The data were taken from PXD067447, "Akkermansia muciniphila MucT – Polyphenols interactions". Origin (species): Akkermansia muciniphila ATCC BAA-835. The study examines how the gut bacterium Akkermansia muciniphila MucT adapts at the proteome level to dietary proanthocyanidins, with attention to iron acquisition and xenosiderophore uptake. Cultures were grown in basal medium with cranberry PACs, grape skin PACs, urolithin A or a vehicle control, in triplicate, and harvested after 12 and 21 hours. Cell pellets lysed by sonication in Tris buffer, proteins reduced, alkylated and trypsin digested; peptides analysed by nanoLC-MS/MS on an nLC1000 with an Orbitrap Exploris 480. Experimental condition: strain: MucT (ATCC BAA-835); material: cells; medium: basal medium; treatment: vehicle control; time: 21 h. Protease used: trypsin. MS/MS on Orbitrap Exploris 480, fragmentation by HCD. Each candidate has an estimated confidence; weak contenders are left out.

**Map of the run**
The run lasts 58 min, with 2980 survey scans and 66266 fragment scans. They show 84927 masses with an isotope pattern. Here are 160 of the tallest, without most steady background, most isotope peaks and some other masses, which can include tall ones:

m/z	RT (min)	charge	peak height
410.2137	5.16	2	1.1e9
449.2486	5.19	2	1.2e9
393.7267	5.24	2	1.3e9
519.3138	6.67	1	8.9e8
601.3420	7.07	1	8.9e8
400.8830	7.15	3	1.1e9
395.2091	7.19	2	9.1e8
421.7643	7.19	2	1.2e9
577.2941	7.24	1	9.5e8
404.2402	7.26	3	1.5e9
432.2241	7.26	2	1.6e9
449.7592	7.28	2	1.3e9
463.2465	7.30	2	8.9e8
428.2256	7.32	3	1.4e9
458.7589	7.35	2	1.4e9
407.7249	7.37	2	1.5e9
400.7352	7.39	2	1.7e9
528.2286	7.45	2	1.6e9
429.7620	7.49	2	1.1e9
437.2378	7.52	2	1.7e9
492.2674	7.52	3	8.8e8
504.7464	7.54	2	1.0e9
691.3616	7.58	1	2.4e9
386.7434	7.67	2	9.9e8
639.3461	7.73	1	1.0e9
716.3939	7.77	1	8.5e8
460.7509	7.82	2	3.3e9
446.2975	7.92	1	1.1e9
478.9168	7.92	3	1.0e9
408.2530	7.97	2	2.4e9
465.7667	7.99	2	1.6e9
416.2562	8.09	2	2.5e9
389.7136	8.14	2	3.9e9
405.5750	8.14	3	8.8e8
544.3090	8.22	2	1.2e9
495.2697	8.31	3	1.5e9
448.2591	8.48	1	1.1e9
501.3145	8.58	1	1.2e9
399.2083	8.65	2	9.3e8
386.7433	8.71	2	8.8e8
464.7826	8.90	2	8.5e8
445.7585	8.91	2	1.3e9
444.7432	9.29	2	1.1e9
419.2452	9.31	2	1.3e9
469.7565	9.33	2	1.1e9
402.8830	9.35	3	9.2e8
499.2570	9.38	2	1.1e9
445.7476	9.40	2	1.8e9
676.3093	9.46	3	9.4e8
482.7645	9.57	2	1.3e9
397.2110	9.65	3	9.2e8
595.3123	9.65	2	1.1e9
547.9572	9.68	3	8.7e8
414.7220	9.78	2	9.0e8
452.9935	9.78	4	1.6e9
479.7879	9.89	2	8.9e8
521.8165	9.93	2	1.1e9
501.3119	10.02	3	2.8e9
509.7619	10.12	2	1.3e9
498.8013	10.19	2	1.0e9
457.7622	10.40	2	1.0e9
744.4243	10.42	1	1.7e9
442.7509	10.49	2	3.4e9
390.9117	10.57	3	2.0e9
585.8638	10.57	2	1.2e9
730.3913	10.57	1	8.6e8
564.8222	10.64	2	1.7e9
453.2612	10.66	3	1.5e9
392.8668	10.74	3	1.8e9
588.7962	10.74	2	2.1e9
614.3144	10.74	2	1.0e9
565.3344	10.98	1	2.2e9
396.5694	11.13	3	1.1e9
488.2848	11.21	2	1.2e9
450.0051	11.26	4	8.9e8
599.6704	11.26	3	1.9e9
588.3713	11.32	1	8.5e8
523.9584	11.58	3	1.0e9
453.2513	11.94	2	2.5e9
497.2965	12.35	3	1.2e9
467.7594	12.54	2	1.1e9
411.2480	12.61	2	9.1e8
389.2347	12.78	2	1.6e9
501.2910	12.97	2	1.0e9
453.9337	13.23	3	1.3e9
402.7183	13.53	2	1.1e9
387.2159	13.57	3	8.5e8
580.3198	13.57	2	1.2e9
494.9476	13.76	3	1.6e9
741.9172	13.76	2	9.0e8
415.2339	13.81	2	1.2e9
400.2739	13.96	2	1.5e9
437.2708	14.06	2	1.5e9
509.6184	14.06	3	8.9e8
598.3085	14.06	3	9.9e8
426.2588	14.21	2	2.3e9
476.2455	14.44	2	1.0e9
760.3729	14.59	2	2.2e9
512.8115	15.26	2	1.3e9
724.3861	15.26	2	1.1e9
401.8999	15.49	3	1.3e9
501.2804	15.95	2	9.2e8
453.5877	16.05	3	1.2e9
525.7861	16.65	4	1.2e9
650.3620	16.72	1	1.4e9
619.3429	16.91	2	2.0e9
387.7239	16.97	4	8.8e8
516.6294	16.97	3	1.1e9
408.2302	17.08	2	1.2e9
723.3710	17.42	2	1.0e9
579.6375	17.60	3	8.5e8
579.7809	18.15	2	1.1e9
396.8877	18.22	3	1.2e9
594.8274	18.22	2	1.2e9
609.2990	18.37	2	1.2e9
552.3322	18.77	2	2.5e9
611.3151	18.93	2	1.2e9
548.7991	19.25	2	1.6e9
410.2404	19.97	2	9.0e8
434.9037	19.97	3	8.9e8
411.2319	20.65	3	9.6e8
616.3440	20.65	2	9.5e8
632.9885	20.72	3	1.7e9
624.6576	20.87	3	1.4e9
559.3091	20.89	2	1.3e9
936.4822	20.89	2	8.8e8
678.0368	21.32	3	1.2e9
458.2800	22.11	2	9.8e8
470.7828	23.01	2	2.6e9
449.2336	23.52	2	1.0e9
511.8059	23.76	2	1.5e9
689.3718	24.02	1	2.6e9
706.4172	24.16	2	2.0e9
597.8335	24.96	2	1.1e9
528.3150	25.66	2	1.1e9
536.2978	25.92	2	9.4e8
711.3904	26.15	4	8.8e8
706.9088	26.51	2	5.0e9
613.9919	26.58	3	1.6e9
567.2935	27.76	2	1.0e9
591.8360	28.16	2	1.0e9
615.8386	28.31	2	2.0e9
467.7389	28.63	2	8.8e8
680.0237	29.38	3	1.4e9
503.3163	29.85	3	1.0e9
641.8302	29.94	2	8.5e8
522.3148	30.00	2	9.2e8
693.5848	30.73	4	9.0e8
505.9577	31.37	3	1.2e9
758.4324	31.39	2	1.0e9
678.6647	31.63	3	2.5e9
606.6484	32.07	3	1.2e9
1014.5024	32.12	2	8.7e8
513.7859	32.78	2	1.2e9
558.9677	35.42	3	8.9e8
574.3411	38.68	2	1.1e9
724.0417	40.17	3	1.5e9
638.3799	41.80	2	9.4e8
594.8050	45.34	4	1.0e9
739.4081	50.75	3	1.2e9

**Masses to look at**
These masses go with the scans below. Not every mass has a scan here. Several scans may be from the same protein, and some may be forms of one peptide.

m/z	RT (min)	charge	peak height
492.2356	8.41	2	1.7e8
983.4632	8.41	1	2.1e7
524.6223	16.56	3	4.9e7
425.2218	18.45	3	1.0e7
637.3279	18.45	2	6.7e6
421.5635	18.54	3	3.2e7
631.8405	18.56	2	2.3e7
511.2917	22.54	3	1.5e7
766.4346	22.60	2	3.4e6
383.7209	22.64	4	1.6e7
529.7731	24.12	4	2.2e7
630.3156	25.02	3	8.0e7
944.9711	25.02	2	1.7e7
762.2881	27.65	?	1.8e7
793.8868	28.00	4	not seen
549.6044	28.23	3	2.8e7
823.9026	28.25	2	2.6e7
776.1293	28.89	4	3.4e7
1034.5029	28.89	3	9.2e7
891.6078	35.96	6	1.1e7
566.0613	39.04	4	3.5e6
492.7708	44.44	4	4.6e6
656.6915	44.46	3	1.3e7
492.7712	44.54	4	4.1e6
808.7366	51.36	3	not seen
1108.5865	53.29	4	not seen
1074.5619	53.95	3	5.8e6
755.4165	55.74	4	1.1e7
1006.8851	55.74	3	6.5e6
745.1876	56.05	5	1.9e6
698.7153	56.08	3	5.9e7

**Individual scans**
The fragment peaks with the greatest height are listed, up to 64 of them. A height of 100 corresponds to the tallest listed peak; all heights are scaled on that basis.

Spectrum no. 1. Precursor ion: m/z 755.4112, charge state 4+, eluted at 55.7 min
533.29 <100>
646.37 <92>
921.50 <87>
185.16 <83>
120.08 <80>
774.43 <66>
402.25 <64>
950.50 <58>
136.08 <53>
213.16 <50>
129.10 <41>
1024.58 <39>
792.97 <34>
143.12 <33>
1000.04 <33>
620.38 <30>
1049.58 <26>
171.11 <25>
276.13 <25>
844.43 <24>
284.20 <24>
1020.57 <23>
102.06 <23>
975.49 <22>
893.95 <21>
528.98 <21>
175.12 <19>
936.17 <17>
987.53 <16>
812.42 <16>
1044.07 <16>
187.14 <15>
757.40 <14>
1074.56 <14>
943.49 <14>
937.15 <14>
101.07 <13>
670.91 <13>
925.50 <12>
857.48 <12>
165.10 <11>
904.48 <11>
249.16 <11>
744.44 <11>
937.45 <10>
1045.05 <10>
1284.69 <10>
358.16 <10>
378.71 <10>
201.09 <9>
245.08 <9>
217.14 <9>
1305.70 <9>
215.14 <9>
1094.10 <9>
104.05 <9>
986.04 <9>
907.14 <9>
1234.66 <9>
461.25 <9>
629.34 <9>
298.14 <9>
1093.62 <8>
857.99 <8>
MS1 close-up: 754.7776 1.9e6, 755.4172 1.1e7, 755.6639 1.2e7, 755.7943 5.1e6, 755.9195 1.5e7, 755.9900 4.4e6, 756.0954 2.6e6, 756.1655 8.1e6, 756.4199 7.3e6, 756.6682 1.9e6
Matched peaks:
Q immonium: 101.07
E immonium: 102.06
M immonium: 104.05
F immonium: 120.08
Y immonium: 136.08
int VA-CO: 143.12
int VA: 171.11
y1: 175.12
a2: 185.16
int AE: 201.09
b2: 213.16
int FQ: 276.13
b3: 284.20
y4: 402.25
y8 2+: 461.25
y5: 533.29
y6-NH3: 629.34
y6: 646.37
y7-NH3: 757.40
y7: 774.43
b16 2+: 857.48
y8-NH3: 904.48
y8: 921.50
b9: 925.50
y26 3+: 936.17
b18 2+: 950.50
b19 2+: 1000.04
y9: 1020.57
b10: 1024.58
b20 2+: 1049.58
y11: 1234.66
b12: 1284.69
y12: 1305.70
Possible peptides:
* LVAEGVEARVPYKGMLADVVFQLMGGLR [very strong, 99%]

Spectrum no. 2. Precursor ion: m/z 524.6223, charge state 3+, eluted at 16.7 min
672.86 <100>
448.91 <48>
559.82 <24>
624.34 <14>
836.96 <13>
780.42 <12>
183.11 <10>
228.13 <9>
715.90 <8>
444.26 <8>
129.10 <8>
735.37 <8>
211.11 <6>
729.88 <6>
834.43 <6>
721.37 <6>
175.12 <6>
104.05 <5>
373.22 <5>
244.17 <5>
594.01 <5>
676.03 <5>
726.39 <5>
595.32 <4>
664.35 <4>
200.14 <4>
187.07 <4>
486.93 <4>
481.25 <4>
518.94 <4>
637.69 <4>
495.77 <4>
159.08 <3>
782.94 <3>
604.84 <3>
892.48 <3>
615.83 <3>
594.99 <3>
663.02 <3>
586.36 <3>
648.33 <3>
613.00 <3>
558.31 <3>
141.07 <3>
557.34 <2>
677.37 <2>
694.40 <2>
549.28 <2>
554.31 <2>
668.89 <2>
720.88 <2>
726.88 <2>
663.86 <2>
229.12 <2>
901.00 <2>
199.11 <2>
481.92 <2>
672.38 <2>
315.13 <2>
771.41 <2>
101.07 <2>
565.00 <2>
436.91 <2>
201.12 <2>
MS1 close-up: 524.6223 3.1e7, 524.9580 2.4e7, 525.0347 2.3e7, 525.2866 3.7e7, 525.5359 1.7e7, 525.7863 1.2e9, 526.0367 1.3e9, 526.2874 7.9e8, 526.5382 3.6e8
Matched peaks: none made
Possible peptides: not identified

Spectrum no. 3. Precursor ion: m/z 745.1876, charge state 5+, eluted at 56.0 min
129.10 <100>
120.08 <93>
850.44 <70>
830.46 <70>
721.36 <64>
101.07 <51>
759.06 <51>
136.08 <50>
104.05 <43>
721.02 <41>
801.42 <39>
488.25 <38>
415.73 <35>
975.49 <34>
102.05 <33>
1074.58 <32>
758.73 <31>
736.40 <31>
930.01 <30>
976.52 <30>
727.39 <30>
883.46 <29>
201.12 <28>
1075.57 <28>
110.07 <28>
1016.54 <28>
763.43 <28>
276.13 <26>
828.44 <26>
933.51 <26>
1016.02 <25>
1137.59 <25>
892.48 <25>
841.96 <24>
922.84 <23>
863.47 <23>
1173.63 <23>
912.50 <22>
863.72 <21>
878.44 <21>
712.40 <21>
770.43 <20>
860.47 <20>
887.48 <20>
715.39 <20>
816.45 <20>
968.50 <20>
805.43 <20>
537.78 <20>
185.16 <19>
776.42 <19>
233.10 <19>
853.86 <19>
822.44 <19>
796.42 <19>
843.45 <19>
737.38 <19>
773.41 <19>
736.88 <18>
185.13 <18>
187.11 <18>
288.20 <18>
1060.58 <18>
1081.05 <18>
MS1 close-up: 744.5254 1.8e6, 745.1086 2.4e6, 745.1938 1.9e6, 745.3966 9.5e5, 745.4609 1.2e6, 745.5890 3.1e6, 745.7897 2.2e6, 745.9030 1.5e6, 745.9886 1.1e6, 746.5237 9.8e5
Matched peaks:
Q immonium: 101.07
E immonium: 102.05
M immonium: 104.05
H immonium: 110.07
F immonium: 120.08
Y immonium: 136.08
y2: 288.20
b9 2+: 488.25
b10 2+: 537.78
y20 3+: 721.02
y20 3+ 13C: 721.36
y21 3+: 758.73
y21 3+ 13C: 759.06
y6: 773.41
y22 3+: 801.42
b8-NH3: 843.45
y23 3+: 850.44
b8: 860.47
y24 3+: 883.46
b9: 975.49
b10: 1074.58
y20 2+: 1081.05
y21 2+: 1137.59
b11: 1173.63
Possible peptides:
* VPYKGMLADVVFQLMGGLRSGMGYLGAHNLEELR [strong, 90%]

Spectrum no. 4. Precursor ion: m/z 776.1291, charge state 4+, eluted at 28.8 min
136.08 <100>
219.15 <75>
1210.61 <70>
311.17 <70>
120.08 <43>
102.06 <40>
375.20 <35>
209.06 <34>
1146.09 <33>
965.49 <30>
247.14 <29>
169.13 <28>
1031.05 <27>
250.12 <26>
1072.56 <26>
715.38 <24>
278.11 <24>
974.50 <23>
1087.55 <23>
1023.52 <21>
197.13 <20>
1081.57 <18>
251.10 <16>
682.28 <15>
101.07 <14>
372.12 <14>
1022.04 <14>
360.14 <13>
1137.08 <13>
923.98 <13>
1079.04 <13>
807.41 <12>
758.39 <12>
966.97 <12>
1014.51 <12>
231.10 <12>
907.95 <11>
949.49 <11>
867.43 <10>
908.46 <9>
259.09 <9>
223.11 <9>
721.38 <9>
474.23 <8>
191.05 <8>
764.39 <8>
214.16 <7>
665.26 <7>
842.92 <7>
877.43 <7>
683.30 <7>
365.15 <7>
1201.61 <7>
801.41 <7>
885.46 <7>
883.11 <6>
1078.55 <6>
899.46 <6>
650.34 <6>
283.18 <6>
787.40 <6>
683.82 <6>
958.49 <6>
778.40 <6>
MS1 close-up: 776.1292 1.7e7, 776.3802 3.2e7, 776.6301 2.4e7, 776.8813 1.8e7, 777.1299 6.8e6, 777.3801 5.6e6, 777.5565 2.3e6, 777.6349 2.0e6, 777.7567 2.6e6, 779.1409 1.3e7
Matched peaks:
Q immonium: 101.07
E immonium: 102.06
F immonium: 120.08
Y immonium: 136.08
int PV-CO: 169.13
y2-H2O: 191.05
int PV: 197.13
y2: 209.06
a2: 219.15
int YS-CO: 223.11
int TE: 231.10
b2: 247.14
int NY-CO: 250.12
int YS: 251.10
int EE: 259.09
int NY: 278.11
int PVN: 311.17
int TEE: 360.14
int NYS: 365.15
y3: 372.12
b3: 375.20
int PVNY: 474.23
y6-NH3: 665.26
y6: 682.28
b7-H2O: 715.38
b20 3+: 721.38
b21 3+: 764.39
b15-NH3 2+: 801.41
b22 3+: 807.41
b16 2+: 867.43
b17 2+: 923.98
b18-H2O 2+: 965.49
b18 2+: 974.50
b19-H2O 2+: 1022.04
b19 2+: 1031.05
b20-H2O 2+: 1072.56
b20 2+: 1081.57
b21-H2O 2+: 1137.08
b21 2+: 1146.09
b22-H2O 2+: 1201.61
b22 2+: 1210.61
Possible peptides:
* FVQITSGGLKESHPHDITITEEPVNYSC [strong, 90%]

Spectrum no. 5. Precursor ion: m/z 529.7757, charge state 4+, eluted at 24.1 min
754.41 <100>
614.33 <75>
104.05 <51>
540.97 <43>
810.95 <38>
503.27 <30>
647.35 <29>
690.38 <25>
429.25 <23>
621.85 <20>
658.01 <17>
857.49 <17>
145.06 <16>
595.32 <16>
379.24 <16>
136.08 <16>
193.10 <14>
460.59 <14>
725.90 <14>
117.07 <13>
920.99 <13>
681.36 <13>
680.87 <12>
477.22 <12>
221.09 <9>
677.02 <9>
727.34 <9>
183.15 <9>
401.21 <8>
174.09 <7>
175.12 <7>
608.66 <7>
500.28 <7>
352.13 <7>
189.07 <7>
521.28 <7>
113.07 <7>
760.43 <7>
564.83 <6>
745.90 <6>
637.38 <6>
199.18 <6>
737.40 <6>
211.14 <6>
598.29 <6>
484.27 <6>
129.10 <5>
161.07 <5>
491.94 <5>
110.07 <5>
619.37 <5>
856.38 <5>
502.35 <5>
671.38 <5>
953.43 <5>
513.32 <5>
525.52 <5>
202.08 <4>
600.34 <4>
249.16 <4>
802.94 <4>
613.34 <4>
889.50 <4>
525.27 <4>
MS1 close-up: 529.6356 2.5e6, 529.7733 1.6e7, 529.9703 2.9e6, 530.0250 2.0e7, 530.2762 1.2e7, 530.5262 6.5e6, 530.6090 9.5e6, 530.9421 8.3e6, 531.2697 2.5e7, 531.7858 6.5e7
Matched peaks:
M immonium: 104.05
H immonium: 110.07
a2: 117.07
Y immonium: 136.08
b2: 145.06
int GM-CO: 161.07
y1: 175.12
int GM: 189.07
int GY-CO: 193.10
int GY: 221.09
int MGY: 352.13
y6 2+: 379.24
y11 3+: 460.59
y12 3+: 484.27
y13 3+: 503.27
p-H2O 4+: 525.27
p-H2O 4+ 13C: 525.52
y14 3+: 540.97
y9 2+: 564.83
y15 3+: 595.32
y10-NH3 2+: 613.34
y16 3+: 614.33
y10 2+: 621.85
y17 3+: 658.01
y18 3+: 677.02
y11 2+: 690.38
y12 2+: 725.90
y13-NH3 2+: 745.90
y13 2+: 754.41
y14 2+: 810.95
b9-H2O: 856.38
y16 2+: 920.99
Possible peptides:
* SGMGYLGAHNLEELRNKAR [very strong, 99%]
Probably mixed in: KRPAPSPEEFFER (3+), giving y4 598.29, b6 637.38, y5 727.34, y7 953.43

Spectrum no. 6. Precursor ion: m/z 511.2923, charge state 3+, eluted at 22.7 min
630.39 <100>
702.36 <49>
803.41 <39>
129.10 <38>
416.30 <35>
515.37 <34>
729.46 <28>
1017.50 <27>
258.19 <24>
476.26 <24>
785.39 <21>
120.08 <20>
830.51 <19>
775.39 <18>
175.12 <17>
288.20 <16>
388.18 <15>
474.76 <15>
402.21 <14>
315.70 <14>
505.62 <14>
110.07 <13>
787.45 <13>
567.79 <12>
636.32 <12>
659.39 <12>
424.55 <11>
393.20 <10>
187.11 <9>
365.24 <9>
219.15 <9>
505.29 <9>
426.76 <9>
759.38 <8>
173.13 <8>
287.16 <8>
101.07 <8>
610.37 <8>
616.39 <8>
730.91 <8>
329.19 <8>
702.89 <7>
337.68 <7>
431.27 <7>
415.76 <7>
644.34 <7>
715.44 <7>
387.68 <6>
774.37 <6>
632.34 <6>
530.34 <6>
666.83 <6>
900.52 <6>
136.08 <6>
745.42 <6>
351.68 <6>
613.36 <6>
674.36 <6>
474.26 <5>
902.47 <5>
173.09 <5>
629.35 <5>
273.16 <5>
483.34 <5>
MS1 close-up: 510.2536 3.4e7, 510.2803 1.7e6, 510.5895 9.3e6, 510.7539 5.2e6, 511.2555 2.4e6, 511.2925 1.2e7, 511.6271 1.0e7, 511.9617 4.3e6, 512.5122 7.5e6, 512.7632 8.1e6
Matched peaks:
F immonium: 120.08
b2: 173.09
y1: 175.12
y4 2+: 258.19
b5 2+: 287.16
y2: 288.20
y5 2+: 315.70
b3: 329.19
b6 2+: 351.68
y6 2+: 365.24
b7-H2O 2+: 393.20
b7 2+: 402.21
y7 2+: 415.76
y3: 416.30
b4: 476.26
p-H2O 3+: 505.29
p-NH3 3+: 505.62
y4: 515.37
y5-NH3: 613.36
y5: 630.39
a6: 674.36
b6: 702.36
y6: 729.46
y12 2+: 730.91
b7-H2O: 785.39
b7: 803.41
y7: 830.51
b8: 902.47
b9: 1017.50
Possible peptides:
* ATRFPETVDVKLR [very strong, 99%]

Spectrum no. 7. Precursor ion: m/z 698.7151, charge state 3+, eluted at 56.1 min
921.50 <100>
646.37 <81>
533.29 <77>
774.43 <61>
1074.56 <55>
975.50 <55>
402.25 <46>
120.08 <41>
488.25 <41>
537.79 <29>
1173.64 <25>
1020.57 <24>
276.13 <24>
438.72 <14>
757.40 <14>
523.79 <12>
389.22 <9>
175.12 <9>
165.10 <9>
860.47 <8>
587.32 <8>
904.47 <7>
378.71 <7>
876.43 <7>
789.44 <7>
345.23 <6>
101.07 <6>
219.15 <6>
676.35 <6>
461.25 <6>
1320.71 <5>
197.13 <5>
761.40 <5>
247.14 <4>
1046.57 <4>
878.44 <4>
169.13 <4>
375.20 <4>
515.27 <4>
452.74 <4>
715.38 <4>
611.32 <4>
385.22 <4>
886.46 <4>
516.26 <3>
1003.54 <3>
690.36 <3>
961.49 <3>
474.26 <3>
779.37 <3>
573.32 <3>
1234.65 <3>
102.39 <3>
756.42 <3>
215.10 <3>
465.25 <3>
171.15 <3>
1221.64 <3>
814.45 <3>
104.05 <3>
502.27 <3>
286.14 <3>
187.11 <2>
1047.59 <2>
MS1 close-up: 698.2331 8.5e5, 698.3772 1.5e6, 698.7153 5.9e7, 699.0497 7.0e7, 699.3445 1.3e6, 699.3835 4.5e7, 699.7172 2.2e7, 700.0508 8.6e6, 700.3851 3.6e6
Compared with scan 1, the neutral mass is about 924.49 Da lighter. The peaks in common include that scan's y1, y4, y5, y6, y7, y8, y8 2+ and y9. Shifted by that mass, divided by the ion's charge: that scan's b18 2+ to 488.25 (b9 2+ here), b19 2+ to 537.79 (b10 2+ here), b20 2+ to 587.32 (b11 2+ here).
Matched peaks:
Q immonium: 101.07
M immonium: 104.05
F immonium: 120.08
a2: 169.13
y1: 175.12
int DV-CO: 187.11
b2: 197.13
int DV: 215.10
int VF-CO: 219.15
int VF: 247.14
int FQ: 276.13
int ADV: 286.14
y3: 345.23
int VFQ: 375.20
y4-NH3: 385.22
int PYK: 389.22
y4: 402.25
y8-NH3 2+: 452.74
y8 2+: 461.25
b9 2+: 488.25
y9-NH3 2+: 502.27
y5-NH3: 516.26
y5: 533.29
b10 2+: 537.79
b11 2+: 587.32
y6: 646.37
b6: 676.35
int PYKGML: 690.36
y7-NH3: 757.40
y7: 774.43
b7: 789.44
b8: 860.47
y8-NH3: 904.47
y8: 921.50
b9: 975.50
y9-NH3: 1003.54
y9: 1020.57
a10: 1046.57
b10: 1074.56
b11: 1173.64
b12: 1320.71
Possible peptides:
* VPYKGMLADVVFQLMGGLR [very strong, 99%]

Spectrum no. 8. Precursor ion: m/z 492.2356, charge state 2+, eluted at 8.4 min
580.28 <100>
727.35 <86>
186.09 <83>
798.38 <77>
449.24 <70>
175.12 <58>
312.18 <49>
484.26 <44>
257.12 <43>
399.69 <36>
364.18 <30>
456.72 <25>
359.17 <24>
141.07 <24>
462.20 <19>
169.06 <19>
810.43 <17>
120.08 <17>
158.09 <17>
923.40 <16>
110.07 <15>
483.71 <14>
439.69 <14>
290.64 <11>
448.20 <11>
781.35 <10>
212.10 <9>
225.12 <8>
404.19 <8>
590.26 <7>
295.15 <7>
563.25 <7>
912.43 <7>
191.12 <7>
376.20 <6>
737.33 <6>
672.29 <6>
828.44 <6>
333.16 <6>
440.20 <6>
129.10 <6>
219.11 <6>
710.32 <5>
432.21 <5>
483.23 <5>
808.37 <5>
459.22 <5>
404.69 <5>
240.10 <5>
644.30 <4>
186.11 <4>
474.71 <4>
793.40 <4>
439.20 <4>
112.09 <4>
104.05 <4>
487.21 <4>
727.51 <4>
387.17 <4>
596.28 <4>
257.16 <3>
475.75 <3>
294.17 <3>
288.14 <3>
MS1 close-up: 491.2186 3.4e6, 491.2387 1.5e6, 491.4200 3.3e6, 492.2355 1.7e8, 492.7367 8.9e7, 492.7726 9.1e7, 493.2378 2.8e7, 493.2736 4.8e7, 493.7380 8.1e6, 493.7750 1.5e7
Matched peaks:
M immonium: 104.05
H immonium: 110.07
R-NH3 immonium: 112.09
F immonium: 120.08
a2: 158.09
b2-NH3: 169.06
y1: 175.12
b2: 186.09
int AF-CO: 191.12
int AF: 219.11
b3-NH3: 240.10
b3: 257.12
y4 2+: 290.64
y2-H2O: 294.17
y2-NH3: 295.15
y2: 312.18
int NAF: 333.16
y5 2+: 364.18
a4: 376.20
b4-NH3: 387.17
y6 2+: 399.69
b4: 404.19
y3-NH3: 432.21
y7-NH3 2+: 448.20
y3: 449.24
y7 2+: 456.72
p-H2O 2+: 483.23
int AFMH: 487.21
y4-NH3: 563.25
y4: 580.28
a6: 644.30
b6: 672.29
y5-NH3: 710.32
y5: 727.35
y6-NH3: 781.35
y6: 798.38
y7: 912.43
Possible peptides:
* ANAFMHHR [very strong, 99%]

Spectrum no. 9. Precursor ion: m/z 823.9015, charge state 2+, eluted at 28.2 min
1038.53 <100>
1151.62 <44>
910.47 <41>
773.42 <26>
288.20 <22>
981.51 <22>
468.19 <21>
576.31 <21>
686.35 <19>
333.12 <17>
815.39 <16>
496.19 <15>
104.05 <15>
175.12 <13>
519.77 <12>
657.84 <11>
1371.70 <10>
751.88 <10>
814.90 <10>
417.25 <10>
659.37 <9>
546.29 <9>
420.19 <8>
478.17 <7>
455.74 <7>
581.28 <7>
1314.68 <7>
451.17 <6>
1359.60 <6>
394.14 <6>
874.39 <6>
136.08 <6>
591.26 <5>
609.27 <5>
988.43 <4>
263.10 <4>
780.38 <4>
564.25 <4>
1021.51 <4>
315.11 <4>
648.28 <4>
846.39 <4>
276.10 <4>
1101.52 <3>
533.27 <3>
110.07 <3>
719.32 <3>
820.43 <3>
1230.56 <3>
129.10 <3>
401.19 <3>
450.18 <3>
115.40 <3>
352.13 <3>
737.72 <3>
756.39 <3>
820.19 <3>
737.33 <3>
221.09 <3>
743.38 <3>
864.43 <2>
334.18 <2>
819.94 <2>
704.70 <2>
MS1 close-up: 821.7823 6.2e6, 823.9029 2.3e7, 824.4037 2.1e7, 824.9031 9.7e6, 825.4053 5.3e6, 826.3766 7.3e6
Compared with scan 5, the neutral mass is about 469.29 Da lighter. Recurring here: that scan's y1. Shifted by that mass, divided by the ion's charge: scan 5's y11 2+ to 455.74 (y7 2+ here), y13 2+ to 519.77 (y9 2+ here), y14 2+ to 576.31 (y10 2+ here), y16 2+ to 686.35 (y12 2+ here).
Matched peaks:
M immonium: 104.05
H immonium: 110.07
Y immonium: 136.08
y1: 175.12
int GY: 221.09
b3: 276.10
y2: 288.20
b4-H2O: 315.11
b4: 333.12
int GYL: 334.18
int MGY: 352.13
y3: 417.25
y7 2+: 455.74
a5: 468.19
b5: 496.19
y9 2+: 519.77
y4: 546.29
y10 2+: 576.31
a6: 581.28
b6-H2O: 591.26
b6: 609.27
b7-H2O: 648.28
y11 2+: 657.84
y5: 659.37
y12 2+: 686.35
b8-H2O: 719.32
b8: 737.33
y13 2+: 751.88
y6-NH3: 756.39
y6: 773.42
y14 2+: 780.38
p-H2O 2+: 814.90
p-NH3 2+: 815.39
a9: 846.39
b9: 874.39
y7: 910.47
y8: 981.51
b10: 988.43
y9-NH3: 1021.51
y9: 1038.53
b11: 1101.52
y10: 1151.62
b12: 1230.56
y11: 1314.68
b13: 1359.60
y12: 1371.70
Possible peptides:
* SGMGYLGAHNLEELR [very strong, 99%]

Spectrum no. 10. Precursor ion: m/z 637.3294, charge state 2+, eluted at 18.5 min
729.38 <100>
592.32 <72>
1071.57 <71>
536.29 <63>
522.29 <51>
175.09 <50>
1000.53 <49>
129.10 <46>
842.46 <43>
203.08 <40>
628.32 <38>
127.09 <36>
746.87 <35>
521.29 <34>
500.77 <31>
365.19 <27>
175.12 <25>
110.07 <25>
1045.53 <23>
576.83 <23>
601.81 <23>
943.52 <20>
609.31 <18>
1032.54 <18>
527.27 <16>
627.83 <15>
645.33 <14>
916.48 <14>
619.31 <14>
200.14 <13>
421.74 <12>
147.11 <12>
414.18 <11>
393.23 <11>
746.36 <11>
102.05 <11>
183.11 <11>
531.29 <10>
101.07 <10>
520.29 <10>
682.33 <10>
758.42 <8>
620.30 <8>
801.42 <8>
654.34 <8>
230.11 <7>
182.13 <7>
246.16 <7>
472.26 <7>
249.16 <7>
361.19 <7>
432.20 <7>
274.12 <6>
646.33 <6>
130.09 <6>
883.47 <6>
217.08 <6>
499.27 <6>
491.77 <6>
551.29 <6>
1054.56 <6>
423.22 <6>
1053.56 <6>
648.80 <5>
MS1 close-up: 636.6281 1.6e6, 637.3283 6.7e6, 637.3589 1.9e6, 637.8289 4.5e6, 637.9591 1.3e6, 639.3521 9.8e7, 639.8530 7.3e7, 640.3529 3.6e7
Matched peaks:
Q immonium: 101.07
H immonium: 110.07
a2: 175.09
y1: 175.12
b2: 203.08
int AGT: 230.11
y2: 246.16
b3: 274.12
y6 2+: 365.19
y3: 393.23
b5-H2O: 414.18
y7 2+: 421.74
y8 2+: 472.26
y9-H2O 2+: 491.77
y9 2+: 500.77
y4: 521.29
y10 2+: 536.29
y5: 592.32
y11 2+: 601.81
p-H2O 2+: 628.32
a7: 654.34
b7: 682.33
y6: 729.38
y7: 842.46
y8: 943.52
y9: 1000.53
y10-H2O: 1053.56
y10-H2O 13C: 1054.56
y10: 1071.57
Possible peptides:
* AMAGTLHAQFAR [very strong, 99%]
Probably mixed in: QVEGTINGIGER (2+), giving y5 531.29, y6 645.33, y7 758.42, y9 916.48, y10 1045.53

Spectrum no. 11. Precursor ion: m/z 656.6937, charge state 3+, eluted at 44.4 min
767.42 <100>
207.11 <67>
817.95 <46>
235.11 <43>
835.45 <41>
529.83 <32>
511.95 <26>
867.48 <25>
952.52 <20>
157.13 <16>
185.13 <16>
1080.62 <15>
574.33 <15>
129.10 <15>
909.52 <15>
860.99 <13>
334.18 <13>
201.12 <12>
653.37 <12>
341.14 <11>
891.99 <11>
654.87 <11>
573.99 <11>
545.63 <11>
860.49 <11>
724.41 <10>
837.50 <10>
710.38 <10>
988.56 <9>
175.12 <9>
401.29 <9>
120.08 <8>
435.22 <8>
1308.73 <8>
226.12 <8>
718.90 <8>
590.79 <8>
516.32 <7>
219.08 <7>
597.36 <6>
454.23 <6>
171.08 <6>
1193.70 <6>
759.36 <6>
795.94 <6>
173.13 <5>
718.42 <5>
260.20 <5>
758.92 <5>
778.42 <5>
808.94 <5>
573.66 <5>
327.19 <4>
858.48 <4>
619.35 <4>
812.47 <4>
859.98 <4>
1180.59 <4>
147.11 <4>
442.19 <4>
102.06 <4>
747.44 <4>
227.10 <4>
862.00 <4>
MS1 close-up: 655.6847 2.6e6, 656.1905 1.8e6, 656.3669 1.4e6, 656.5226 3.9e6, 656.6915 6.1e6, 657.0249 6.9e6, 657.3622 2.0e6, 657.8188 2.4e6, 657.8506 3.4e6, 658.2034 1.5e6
Matched peaks:
F immonium: 120.08
int LA-CO: 157.13
int VT-CO: 173.13
y1: 175.12
int LA: 185.13
int VT: 201.12
a2: 207.11
int PQ: 226.12
b2: 235.11
y5 2+: 327.19
b3: 334.18
int PQD: 341.14
y3: 401.29
b4: 435.22
int TPQD: 442.19
int PQDI: 454.23
y4: 516.32
y14 3+: 545.63
y10 2+: 597.36
y5: 653.37
y11 2+: 654.87
y12-NH3 2+: 710.38
y12 2+: 718.90
y6: 724.41
y13-NH3 2+: 758.92
y13 2+: 767.42
y14-H2O 2+: 808.94
y14 2+: 817.95
y7: 837.50
y15-H2O 2+: 858.48
y15 2+: 867.48
y8: 952.52
y9: 1080.62
y10: 1193.70
y11: 1308.73
Possible peptides:
* SFVTPQDIKDLAHDILR [very strong, 99%]

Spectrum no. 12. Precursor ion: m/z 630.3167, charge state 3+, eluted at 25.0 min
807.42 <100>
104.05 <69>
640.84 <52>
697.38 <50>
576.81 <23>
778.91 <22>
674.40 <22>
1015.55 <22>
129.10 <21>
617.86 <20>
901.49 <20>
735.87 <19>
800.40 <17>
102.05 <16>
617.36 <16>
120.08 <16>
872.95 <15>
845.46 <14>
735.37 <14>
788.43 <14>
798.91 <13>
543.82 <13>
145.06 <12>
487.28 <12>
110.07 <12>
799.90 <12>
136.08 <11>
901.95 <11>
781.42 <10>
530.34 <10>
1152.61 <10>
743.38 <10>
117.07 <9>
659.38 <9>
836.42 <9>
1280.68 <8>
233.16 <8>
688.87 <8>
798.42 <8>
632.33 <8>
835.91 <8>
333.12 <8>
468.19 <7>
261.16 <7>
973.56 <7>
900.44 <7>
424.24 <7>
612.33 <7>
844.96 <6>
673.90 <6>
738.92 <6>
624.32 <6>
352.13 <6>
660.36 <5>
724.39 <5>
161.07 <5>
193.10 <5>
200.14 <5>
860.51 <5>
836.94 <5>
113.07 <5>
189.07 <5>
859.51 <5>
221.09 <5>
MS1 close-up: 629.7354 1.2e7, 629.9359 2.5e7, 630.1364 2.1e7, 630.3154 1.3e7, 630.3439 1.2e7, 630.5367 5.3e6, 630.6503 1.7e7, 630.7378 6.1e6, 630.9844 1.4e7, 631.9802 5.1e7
Against scan 5, the neutral mass is about 227.15 Da lighter. Recurring here: that scan's b2. Moved by the same mass, divided by the ion's charge: scan 5's y11 2+ to 576.81 (y9 2+ here), y12 2+ to 612.33 (y10 2+ here), y13 2+ to 640.84 (y11 2+ here), y14 2+ to 697.38 (y12 2+ here), y16 2+ to 807.42 (y14 2+ here).
Matched peaks:
E immonium: 102.05
M immonium: 104.05
H immonium: 110.07
a2: 117.07
y1-H2O: 129.10
Y immonium: 136.08
b2: 145.06
int GM-CO: 161.07
int GM: 189.07
int GY-CO: 193.10
int GY: 221.09
y2: 261.16
b4: 333.12
int MGY: 352.13
y4: 530.34
y9 2+: 576.81
y10 2+: 612.33
y11-NH3 2+: 632.33
y11 2+: 640.84
y5: 659.38
y12-NH3 2+: 688.87
y12 2+: 697.38
y13 2+: 778.91
y6: 788.43
y14-H2O 2+: 798.42
y14-NH3 2+: 798.91
y14 2+: 807.42
y15 2+: 872.95
y8: 1015.55
y9: 1152.61
y11: 1280.68
Possible peptides:
* SGMGYLGAHNLEELRNK [very strong, 99%]

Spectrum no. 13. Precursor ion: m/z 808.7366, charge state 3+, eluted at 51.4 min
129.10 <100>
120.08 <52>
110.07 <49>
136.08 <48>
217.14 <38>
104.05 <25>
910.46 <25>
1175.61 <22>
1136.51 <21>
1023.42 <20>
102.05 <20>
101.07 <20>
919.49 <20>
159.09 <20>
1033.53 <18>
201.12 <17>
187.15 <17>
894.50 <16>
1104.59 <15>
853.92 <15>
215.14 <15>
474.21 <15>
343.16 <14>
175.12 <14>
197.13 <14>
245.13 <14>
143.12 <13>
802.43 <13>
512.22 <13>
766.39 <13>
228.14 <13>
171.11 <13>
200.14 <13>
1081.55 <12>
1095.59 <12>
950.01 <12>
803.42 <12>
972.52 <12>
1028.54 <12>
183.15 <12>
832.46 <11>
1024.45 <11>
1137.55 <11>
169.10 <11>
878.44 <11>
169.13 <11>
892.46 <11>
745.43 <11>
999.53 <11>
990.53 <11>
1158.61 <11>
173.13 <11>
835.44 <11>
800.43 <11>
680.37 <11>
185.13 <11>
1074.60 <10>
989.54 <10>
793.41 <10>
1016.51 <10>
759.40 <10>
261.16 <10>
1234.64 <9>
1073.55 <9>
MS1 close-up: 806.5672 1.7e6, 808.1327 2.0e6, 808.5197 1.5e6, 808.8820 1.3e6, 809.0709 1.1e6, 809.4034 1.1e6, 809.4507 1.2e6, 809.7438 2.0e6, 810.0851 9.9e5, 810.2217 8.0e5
Matched peaks:
E immonium: 102.05
M immonium: 104.05
F immonium: 120.08
W immonium: 159.09
y1: 175.12
b8 2+: 512.22
y6: 745.43
y7: 832.46
y8: 919.49
y9-NH3: 1016.51
b8: 1023.42
y9: 1033.53
y10: 1104.59
b9: 1136.51
y11-NH3: 1158.61
y11: 1175.61
Possible peptides:
* MDTREFNEIIAANSSWISALR [strong, 90%]

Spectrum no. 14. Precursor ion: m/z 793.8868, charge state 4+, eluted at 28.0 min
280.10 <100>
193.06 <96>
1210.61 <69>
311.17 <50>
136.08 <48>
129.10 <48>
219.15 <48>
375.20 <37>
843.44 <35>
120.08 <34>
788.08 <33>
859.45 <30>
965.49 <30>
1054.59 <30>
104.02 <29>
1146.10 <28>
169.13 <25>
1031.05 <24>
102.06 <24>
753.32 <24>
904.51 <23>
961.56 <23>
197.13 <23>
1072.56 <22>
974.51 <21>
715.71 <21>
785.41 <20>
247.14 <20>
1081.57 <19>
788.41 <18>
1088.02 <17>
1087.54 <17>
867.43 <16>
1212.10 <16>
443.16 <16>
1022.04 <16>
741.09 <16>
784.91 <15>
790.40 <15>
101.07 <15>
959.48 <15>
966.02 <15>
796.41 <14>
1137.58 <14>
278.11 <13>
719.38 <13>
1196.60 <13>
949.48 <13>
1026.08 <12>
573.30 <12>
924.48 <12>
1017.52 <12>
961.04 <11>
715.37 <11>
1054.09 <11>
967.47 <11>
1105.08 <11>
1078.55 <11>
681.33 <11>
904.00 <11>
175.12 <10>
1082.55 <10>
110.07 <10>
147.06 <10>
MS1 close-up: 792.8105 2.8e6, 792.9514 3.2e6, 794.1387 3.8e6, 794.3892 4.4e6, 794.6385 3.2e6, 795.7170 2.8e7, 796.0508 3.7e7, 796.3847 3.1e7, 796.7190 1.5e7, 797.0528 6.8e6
Matched peaks:
Q immonium: 101.07
E immonium: 102.06
H immonium: 110.07
F immonium: 120.08
Y immonium: 136.08
int PV-CO: 169.13
y1: 193.06
int PV: 197.13
a2: 219.15
b2: 247.14
int NY: 278.11
y2: 280.10
int PVN: 311.17
b3: 375.20
y3: 443.16
b7-H2O: 715.37
y6: 753.32
b8: 790.40
b16 2+: 867.43
b18-H2O 2+: 965.49
b18 2+: 974.51
b19-H2O 2+: 1022.04
b19 2+: 1031.05
b20-H2O 2+: 1072.56
b20 2+: 1081.57
b21-NH3 2+: 1137.58
b21 2+: 1146.10
b22 2+: 1210.61
Possible peptides:
* FVQITSGGLKESHPHDITITEEPVNYSC[Propionamide] [weak, 40%]
* something unlisted [weak, 60%]

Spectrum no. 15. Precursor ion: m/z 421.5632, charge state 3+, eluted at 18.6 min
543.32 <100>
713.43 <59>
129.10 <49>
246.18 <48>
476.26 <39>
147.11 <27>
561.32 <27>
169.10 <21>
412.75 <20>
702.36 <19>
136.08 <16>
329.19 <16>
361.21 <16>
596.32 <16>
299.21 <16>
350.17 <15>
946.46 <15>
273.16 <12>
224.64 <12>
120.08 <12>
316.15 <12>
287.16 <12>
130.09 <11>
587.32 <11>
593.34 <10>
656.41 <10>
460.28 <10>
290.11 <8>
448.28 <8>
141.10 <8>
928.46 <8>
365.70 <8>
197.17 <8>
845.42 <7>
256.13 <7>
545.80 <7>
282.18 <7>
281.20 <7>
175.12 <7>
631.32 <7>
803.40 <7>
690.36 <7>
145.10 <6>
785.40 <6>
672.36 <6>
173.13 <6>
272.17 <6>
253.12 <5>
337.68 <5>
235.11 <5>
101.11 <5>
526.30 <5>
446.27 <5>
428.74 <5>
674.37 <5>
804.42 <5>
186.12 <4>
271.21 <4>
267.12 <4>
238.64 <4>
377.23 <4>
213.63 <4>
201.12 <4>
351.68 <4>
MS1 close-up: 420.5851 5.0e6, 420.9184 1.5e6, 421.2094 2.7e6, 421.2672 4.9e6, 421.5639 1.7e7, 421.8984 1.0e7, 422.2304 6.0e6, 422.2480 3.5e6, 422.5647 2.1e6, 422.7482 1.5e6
Compared with scan 6, the neutral mass is about 269.19 Da lighter. Recurring here: that scan's b3, b4, b5 2+, b6, b6 2+ and b7. Shifted by that mass: that scan's y3 to 147.11 (y1 here), y4 to 246.18 (y2 here), y5 to 361.21 (y3 here), y6 to 460.28 (y4 here), y7 to 561.32 (y5 here).
Matched peaks:
K immonium: 101.11
F immonium: 120.08
y1-H2O: 129.10
y1-NH3: 130.09
a2: 145.10
y1: 147.11
b4 2+: 238.64
y2: 246.18
b5 2+: 287.16
int TVD: 316.15
b3: 329.19
b6 2+: 351.68
y3: 361.21
y4: 460.28
b4: 476.26
y9 2+: 545.80
y5: 561.32
y10-H2O 2+: 587.32
y10 2+: 596.32
y6-H2O: 672.36
y6: 690.36
b6: 702.36
b7-H2O: 785.40
b7: 803.40
Possible peptides:
* ATRFPETVDVK [very strong, 99%]

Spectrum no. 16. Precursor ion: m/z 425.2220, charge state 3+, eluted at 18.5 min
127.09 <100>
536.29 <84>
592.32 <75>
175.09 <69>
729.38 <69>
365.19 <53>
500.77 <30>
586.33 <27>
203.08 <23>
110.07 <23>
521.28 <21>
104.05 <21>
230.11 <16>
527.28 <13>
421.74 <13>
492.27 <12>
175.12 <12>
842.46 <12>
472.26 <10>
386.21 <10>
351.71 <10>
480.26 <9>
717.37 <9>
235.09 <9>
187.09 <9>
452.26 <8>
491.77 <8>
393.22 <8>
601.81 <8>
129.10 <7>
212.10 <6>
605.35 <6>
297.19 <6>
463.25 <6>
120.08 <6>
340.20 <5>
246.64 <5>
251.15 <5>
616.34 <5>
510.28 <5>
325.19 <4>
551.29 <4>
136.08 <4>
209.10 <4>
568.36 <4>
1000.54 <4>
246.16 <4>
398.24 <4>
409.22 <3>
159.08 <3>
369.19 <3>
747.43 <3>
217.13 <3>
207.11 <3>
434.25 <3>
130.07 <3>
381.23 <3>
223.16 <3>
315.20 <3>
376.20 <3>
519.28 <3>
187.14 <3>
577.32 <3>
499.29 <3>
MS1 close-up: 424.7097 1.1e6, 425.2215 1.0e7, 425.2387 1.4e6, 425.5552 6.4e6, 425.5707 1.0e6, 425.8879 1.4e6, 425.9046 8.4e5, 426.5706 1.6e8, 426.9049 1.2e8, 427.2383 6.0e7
The same neutral mass as scan 10, at another charge and at about the same time. Shared peaks include that scan's y6 2+, y7, y7 2+, y8 2+, y9, y9 2+, y10 2+ and y11 2+.
Matched peaks:
M immonium: 104.05
H immonium: 110.07
F immonium: 120.08
int GT: 159.08
a2: 175.09
y1: 175.12
b2: 203.08
int HA: 209.10
int AGT-H2O: 212.10
int LH-CO: 223.16
int AGT: 230.11
y2: 246.16
int LH: 251.15
y6 2+: 365.19
y3-NH3: 376.20
y3: 393.22
int GTLH: 409.22
y7 2+: 421.74
y8-H2O 2+: 463.25
y8 2+: 472.26
y9-H2O 2+: 491.77
y9 2+: 500.77
y4: 521.28
y10-H2O 2+: 527.28
y10 2+: 536.29
y5: 592.32
y11 2+: 601.81
y6: 729.38
y7: 842.46
y9: 1000.54
Possible peptides:
* AMAGTLHAQFAR [very strong, 99%]

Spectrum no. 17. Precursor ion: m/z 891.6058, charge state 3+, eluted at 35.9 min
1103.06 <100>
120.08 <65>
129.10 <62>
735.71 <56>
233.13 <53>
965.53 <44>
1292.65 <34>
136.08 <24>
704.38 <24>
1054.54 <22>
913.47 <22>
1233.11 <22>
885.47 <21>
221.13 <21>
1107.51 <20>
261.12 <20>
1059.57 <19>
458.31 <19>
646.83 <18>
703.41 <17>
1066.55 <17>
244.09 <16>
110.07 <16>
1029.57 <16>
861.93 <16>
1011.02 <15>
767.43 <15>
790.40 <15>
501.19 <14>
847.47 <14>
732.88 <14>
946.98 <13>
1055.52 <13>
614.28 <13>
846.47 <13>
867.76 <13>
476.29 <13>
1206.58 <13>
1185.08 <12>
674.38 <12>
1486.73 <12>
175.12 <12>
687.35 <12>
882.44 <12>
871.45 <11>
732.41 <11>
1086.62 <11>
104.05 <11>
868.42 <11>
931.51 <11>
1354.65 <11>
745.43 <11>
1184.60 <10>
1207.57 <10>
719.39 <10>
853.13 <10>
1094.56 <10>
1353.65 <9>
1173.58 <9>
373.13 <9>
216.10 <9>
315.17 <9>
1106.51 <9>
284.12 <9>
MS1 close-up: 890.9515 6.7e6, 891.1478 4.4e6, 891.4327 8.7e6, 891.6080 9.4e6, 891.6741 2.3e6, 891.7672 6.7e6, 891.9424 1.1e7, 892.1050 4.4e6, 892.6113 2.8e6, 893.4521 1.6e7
Matched peaks: none made
Possible peptides: no reliable match

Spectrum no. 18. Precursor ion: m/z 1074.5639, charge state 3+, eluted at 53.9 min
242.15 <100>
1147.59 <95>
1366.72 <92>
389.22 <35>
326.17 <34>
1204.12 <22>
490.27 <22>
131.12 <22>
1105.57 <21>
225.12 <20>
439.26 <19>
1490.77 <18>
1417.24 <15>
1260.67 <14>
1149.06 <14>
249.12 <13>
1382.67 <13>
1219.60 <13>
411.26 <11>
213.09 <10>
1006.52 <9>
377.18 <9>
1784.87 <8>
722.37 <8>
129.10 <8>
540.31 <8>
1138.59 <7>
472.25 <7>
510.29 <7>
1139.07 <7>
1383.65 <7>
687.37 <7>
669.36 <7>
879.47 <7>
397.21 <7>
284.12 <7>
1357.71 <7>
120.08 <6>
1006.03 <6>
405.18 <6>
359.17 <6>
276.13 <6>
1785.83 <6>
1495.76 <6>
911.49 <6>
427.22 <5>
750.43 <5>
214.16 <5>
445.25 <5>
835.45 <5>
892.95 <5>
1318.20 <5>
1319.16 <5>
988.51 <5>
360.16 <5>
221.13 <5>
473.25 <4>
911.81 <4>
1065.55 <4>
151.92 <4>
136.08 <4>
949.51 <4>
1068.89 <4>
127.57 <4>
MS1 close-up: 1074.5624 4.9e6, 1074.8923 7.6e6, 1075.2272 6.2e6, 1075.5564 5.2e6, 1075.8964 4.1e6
Matched peaks:
F immonium: 120.08
y1-H2O: 129.10
Y immonium: 136.08
int PD: 213.09
a2: 214.16
int FT-CO: 221.13
b2-NH3: 225.12
b2: 242.15
int FT: 249.12
int QF: 276.13
int PAD: 284.12
int PDL: 326.17
int QFT-H2O: 359.17
int QFT: 377.18
b3: 389.22
int LPAD: 397.21
int TPDL: 427.22
int PDLL: 439.26
b4-H2O: 472.25
b4-NH3: 473.25
b4: 490.27
int PADLL: 510.29
y6: 750.43
y7: 879.47
y15 2+: 892.95
b8-NH3: 911.49
y17 2+: 1006.03
y17 2+ 13C: 1006.52
p-NH3 3+: 1068.89
y9: 1105.57
y20-H2O 2+: 1138.59
y20-NH3 2+: 1139.07
y20 2+: 1147.59
y21 2+: 1204.12
y10: 1219.60
y22 2+: 1260.67
y23 2+: 1318.20
y24-H2O 2+: 1357.71
y24 2+: 1366.72
y11: 1382.67
y25 2+: 1417.24
y26 2+: 1490.77
y12: 1495.76
y15: 1784.87
Possible peptides:
* IQFTPDLLPADLLGTMIYNPEERQFTAK [very strong, 99%]

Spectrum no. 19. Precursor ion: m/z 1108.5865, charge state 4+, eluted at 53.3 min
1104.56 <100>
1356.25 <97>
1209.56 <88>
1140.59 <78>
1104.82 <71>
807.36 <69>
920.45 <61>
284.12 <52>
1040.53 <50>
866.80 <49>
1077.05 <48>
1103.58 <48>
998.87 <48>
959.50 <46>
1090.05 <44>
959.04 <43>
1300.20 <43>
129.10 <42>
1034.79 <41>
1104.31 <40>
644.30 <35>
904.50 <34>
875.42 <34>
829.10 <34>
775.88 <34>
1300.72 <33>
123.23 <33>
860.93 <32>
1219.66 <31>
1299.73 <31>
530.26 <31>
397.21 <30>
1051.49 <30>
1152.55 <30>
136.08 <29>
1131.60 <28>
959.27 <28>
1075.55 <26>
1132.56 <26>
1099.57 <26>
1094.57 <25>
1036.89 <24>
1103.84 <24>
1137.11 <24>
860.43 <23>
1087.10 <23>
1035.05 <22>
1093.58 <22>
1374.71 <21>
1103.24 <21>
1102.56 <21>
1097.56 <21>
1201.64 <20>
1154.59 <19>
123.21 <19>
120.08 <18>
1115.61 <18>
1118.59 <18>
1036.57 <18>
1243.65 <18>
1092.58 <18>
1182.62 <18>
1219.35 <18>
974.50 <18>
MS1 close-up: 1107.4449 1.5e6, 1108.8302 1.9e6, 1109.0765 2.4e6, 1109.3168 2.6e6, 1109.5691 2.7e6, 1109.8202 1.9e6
Matched peaks:
F immonium: 120.08
Y immonium: 136.08
int PAD: 284.12
int LPAD: 397.21
y4: 530.26
y5: 644.30
y13 2+: 775.88
y6: 807.36
b23 3+: 829.10
b24 3+: 866.80
b25 3+: 904.50
y7: 920.45
b28 3+: 998.87
b29 3+: 1036.57
y8: 1051.49
p-H2O 4+: 1103.58
p-NH3 4+: 1103.84
b21 2+: 1137.11
y9: 1152.55
y10: 1209.56
b25 2+: 1356.25
Possible peptides:
* TLSVKAMAGTLHAQFARIQFTPDLLPADLLGTMIYNPEER selected as M+2 [moderate, 80%]
* something unlisted [very weak, 20%]

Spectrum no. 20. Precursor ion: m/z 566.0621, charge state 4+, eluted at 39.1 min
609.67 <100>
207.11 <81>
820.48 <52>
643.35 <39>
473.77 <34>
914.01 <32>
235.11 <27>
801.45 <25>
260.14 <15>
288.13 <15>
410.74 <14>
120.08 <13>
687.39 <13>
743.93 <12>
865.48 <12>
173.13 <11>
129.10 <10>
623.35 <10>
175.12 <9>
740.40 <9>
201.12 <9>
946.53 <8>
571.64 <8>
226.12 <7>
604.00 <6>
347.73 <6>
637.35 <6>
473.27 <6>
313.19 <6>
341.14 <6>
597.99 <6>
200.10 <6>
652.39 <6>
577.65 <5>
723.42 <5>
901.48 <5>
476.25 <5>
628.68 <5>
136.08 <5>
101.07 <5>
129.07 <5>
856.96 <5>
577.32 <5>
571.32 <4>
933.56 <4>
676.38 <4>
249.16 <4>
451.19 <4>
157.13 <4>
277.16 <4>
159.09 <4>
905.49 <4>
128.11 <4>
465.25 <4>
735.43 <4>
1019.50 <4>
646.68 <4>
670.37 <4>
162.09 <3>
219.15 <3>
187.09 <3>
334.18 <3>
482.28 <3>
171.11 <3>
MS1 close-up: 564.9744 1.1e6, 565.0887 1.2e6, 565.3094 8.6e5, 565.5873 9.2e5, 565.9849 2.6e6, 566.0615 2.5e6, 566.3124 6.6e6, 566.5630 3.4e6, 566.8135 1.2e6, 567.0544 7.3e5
Compared with scan 11, this peptide measures about 293.16 Da heavier. The peaks in common include scan 11's b2, b3 and y1. Shifted by that mass, divided by the ion's charge: that scan's y5 to 946.53 (y7 here), y5 2+ to 473.77 (y7 2+ here), y10 2+ to 743.93 (y12 2+ here), y11 2+ to 801.45 (y13 2+ here), y12 2+ to 865.48 (y14 2+ here).
Matched peaks:
Q immonium: 101.07
F immonium: 120.08
int VT-CO: 173.13
y1: 175.12
int VT: 201.12
a2: 207.11
int PQ: 226.12
b2: 235.11
b3: 334.18
int PQD: 341.14
y5 2+: 347.73
y7 2+: 473.77
y14 3+: 577.32
y14 3+ 13C: 577.65
y15 3+: 609.67
y10 2+: 623.35
y16 3+: 643.35
y17 3+: 676.38
y11 2+: 687.39
y12-NH3 2+: 735.43
y12 2+: 743.93
y13 2+: 801.45
y14-NH3 2+: 856.96
y14 2+: 865.48
y15-NH3 2+: 905.49
y15 2+: 914.01
y7: 946.53
Possible peptides:
* SFVTPQDIKDLAHDILRHR [very strong, 99%]

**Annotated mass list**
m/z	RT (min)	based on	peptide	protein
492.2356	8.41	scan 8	ANAFMHHR	ATPase associated with various cellular activities AAA_3 (B2UMP3)
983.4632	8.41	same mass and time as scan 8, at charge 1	ANAFMHHR	ATPase associated with various cellular activities AAA_3 (B2UMP3)
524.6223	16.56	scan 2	no label	-
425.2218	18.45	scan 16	AMAGTLHAQFAR	ATPase associated with various cellular activities AAA_3 (B2UMP3)
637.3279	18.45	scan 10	AMAGTLHAQFAR	ATPase associated with various cellular activities AAA_3 (B2UMP3)
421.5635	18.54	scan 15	ATRFPETVDVK	ATPase associated with various cellular activities AAA_3 (B2UMP3)
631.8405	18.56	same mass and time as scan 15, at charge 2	ATRFPETVDVK	ATPase associated with various cellular activities AAA_3 (B2UMP3)
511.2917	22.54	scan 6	ATRFPETVDVKLR	ATPase associated with various cellular activities AAA_3 (B2UMP3)
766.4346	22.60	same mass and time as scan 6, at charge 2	ATRFPETVDVKLR	ATPase associated with various cellular activities AAA_3 (B2UMP3)
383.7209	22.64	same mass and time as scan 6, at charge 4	ATRFPETVDVKLR	ATPase associated with various cellular activities AAA_3 (B2UMP3)
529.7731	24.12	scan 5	SGMGYLGAHNLEELRNKAR	guaB
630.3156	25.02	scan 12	SGMGYLGAHNLEELRNK	guaB
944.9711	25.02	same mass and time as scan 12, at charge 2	SGMGYLGAHNLEELRNK	guaB
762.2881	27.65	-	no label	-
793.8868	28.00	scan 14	FVQITSGGLKESHPHDITITEEPVNYSC[Propionamide] (only a guess)	guaB, if the peptide is right
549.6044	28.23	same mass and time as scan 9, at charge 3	SGMGYLGAHNLEELR	guaB
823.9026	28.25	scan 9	SGMGYLGAHNLEELR	guaB
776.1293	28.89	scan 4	FVQITSGGLKESHPHDITITEEPVNYSC	guaB
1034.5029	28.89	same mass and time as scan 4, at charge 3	FVQITSGGLKESHPHDITITEEPVNYSC	guaB
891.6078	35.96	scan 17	no label	-
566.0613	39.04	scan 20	SFVTPQDIKDLAHDILRHR	ATPase associated with various cellular activities AAA_3 (B2UMP3)
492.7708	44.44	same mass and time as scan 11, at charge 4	SFVTPQDIKDLAHDILR	ATPase associated with various cellular activities AAA_3 (B2UMP3)
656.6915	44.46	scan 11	SFVTPQDIKDLAHDILR	ATPase associated with various cellular activities AAA_3 (B2UMP3)
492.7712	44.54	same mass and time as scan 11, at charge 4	SFVTPQDIKDLAHDILR	ATPase associated with various cellular activities AAA_3 (B2UMP3)
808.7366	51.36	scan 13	MDTREFNEIIAANSSWISALR	ATPase associated with various cellular activities AAA_3 (B2UMP3)
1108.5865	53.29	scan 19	TLSVKAMAGTLHAQFARIQFTPDLLPADLLGTMIYNPEER selected as M+2 (uncertain)	ATPase associated with various cellular activities AAA_3 (B2UMP3), if the peptide is right
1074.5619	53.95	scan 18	IQFTPDLLPADLLGTMIYNPEERQFTAK	ATPase associated with various cellular activities AAA_3 (B2UMP3)
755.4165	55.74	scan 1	LVAEGVEARVPYKGMLADVVFQLMGGLR	guaB
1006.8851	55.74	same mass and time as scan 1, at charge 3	LVAEGVEARVPYKGMLADVVFQLMGGLR	guaB
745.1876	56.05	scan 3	VPYKGMLADVVFQLMGGLRSGMGYLGAHNLEELR	guaB
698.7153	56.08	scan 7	VPYKGMLADVVFQLMGGLR	guaB

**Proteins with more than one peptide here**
- Scans 1, 3, 4, 5, 7, 9 and 12: 7 peptides of Inosine-5'-monophosphate dehydrogenase (guaB, B2UQ38). These scans cover residues 409-483 of its 483 residues. Scan 14 may belong here too.
- Scans 6, 8, 10, 11, 13, 15, 16, 18 and 20: 8 peptides of ATPase associated with various cellular activities AAA_3 (Amuc_1781, B2UMP3). These scans cover residues 1-21, 64-103, 240-252 and 273-299 of its 327 residues. Scan 19 may belong here too.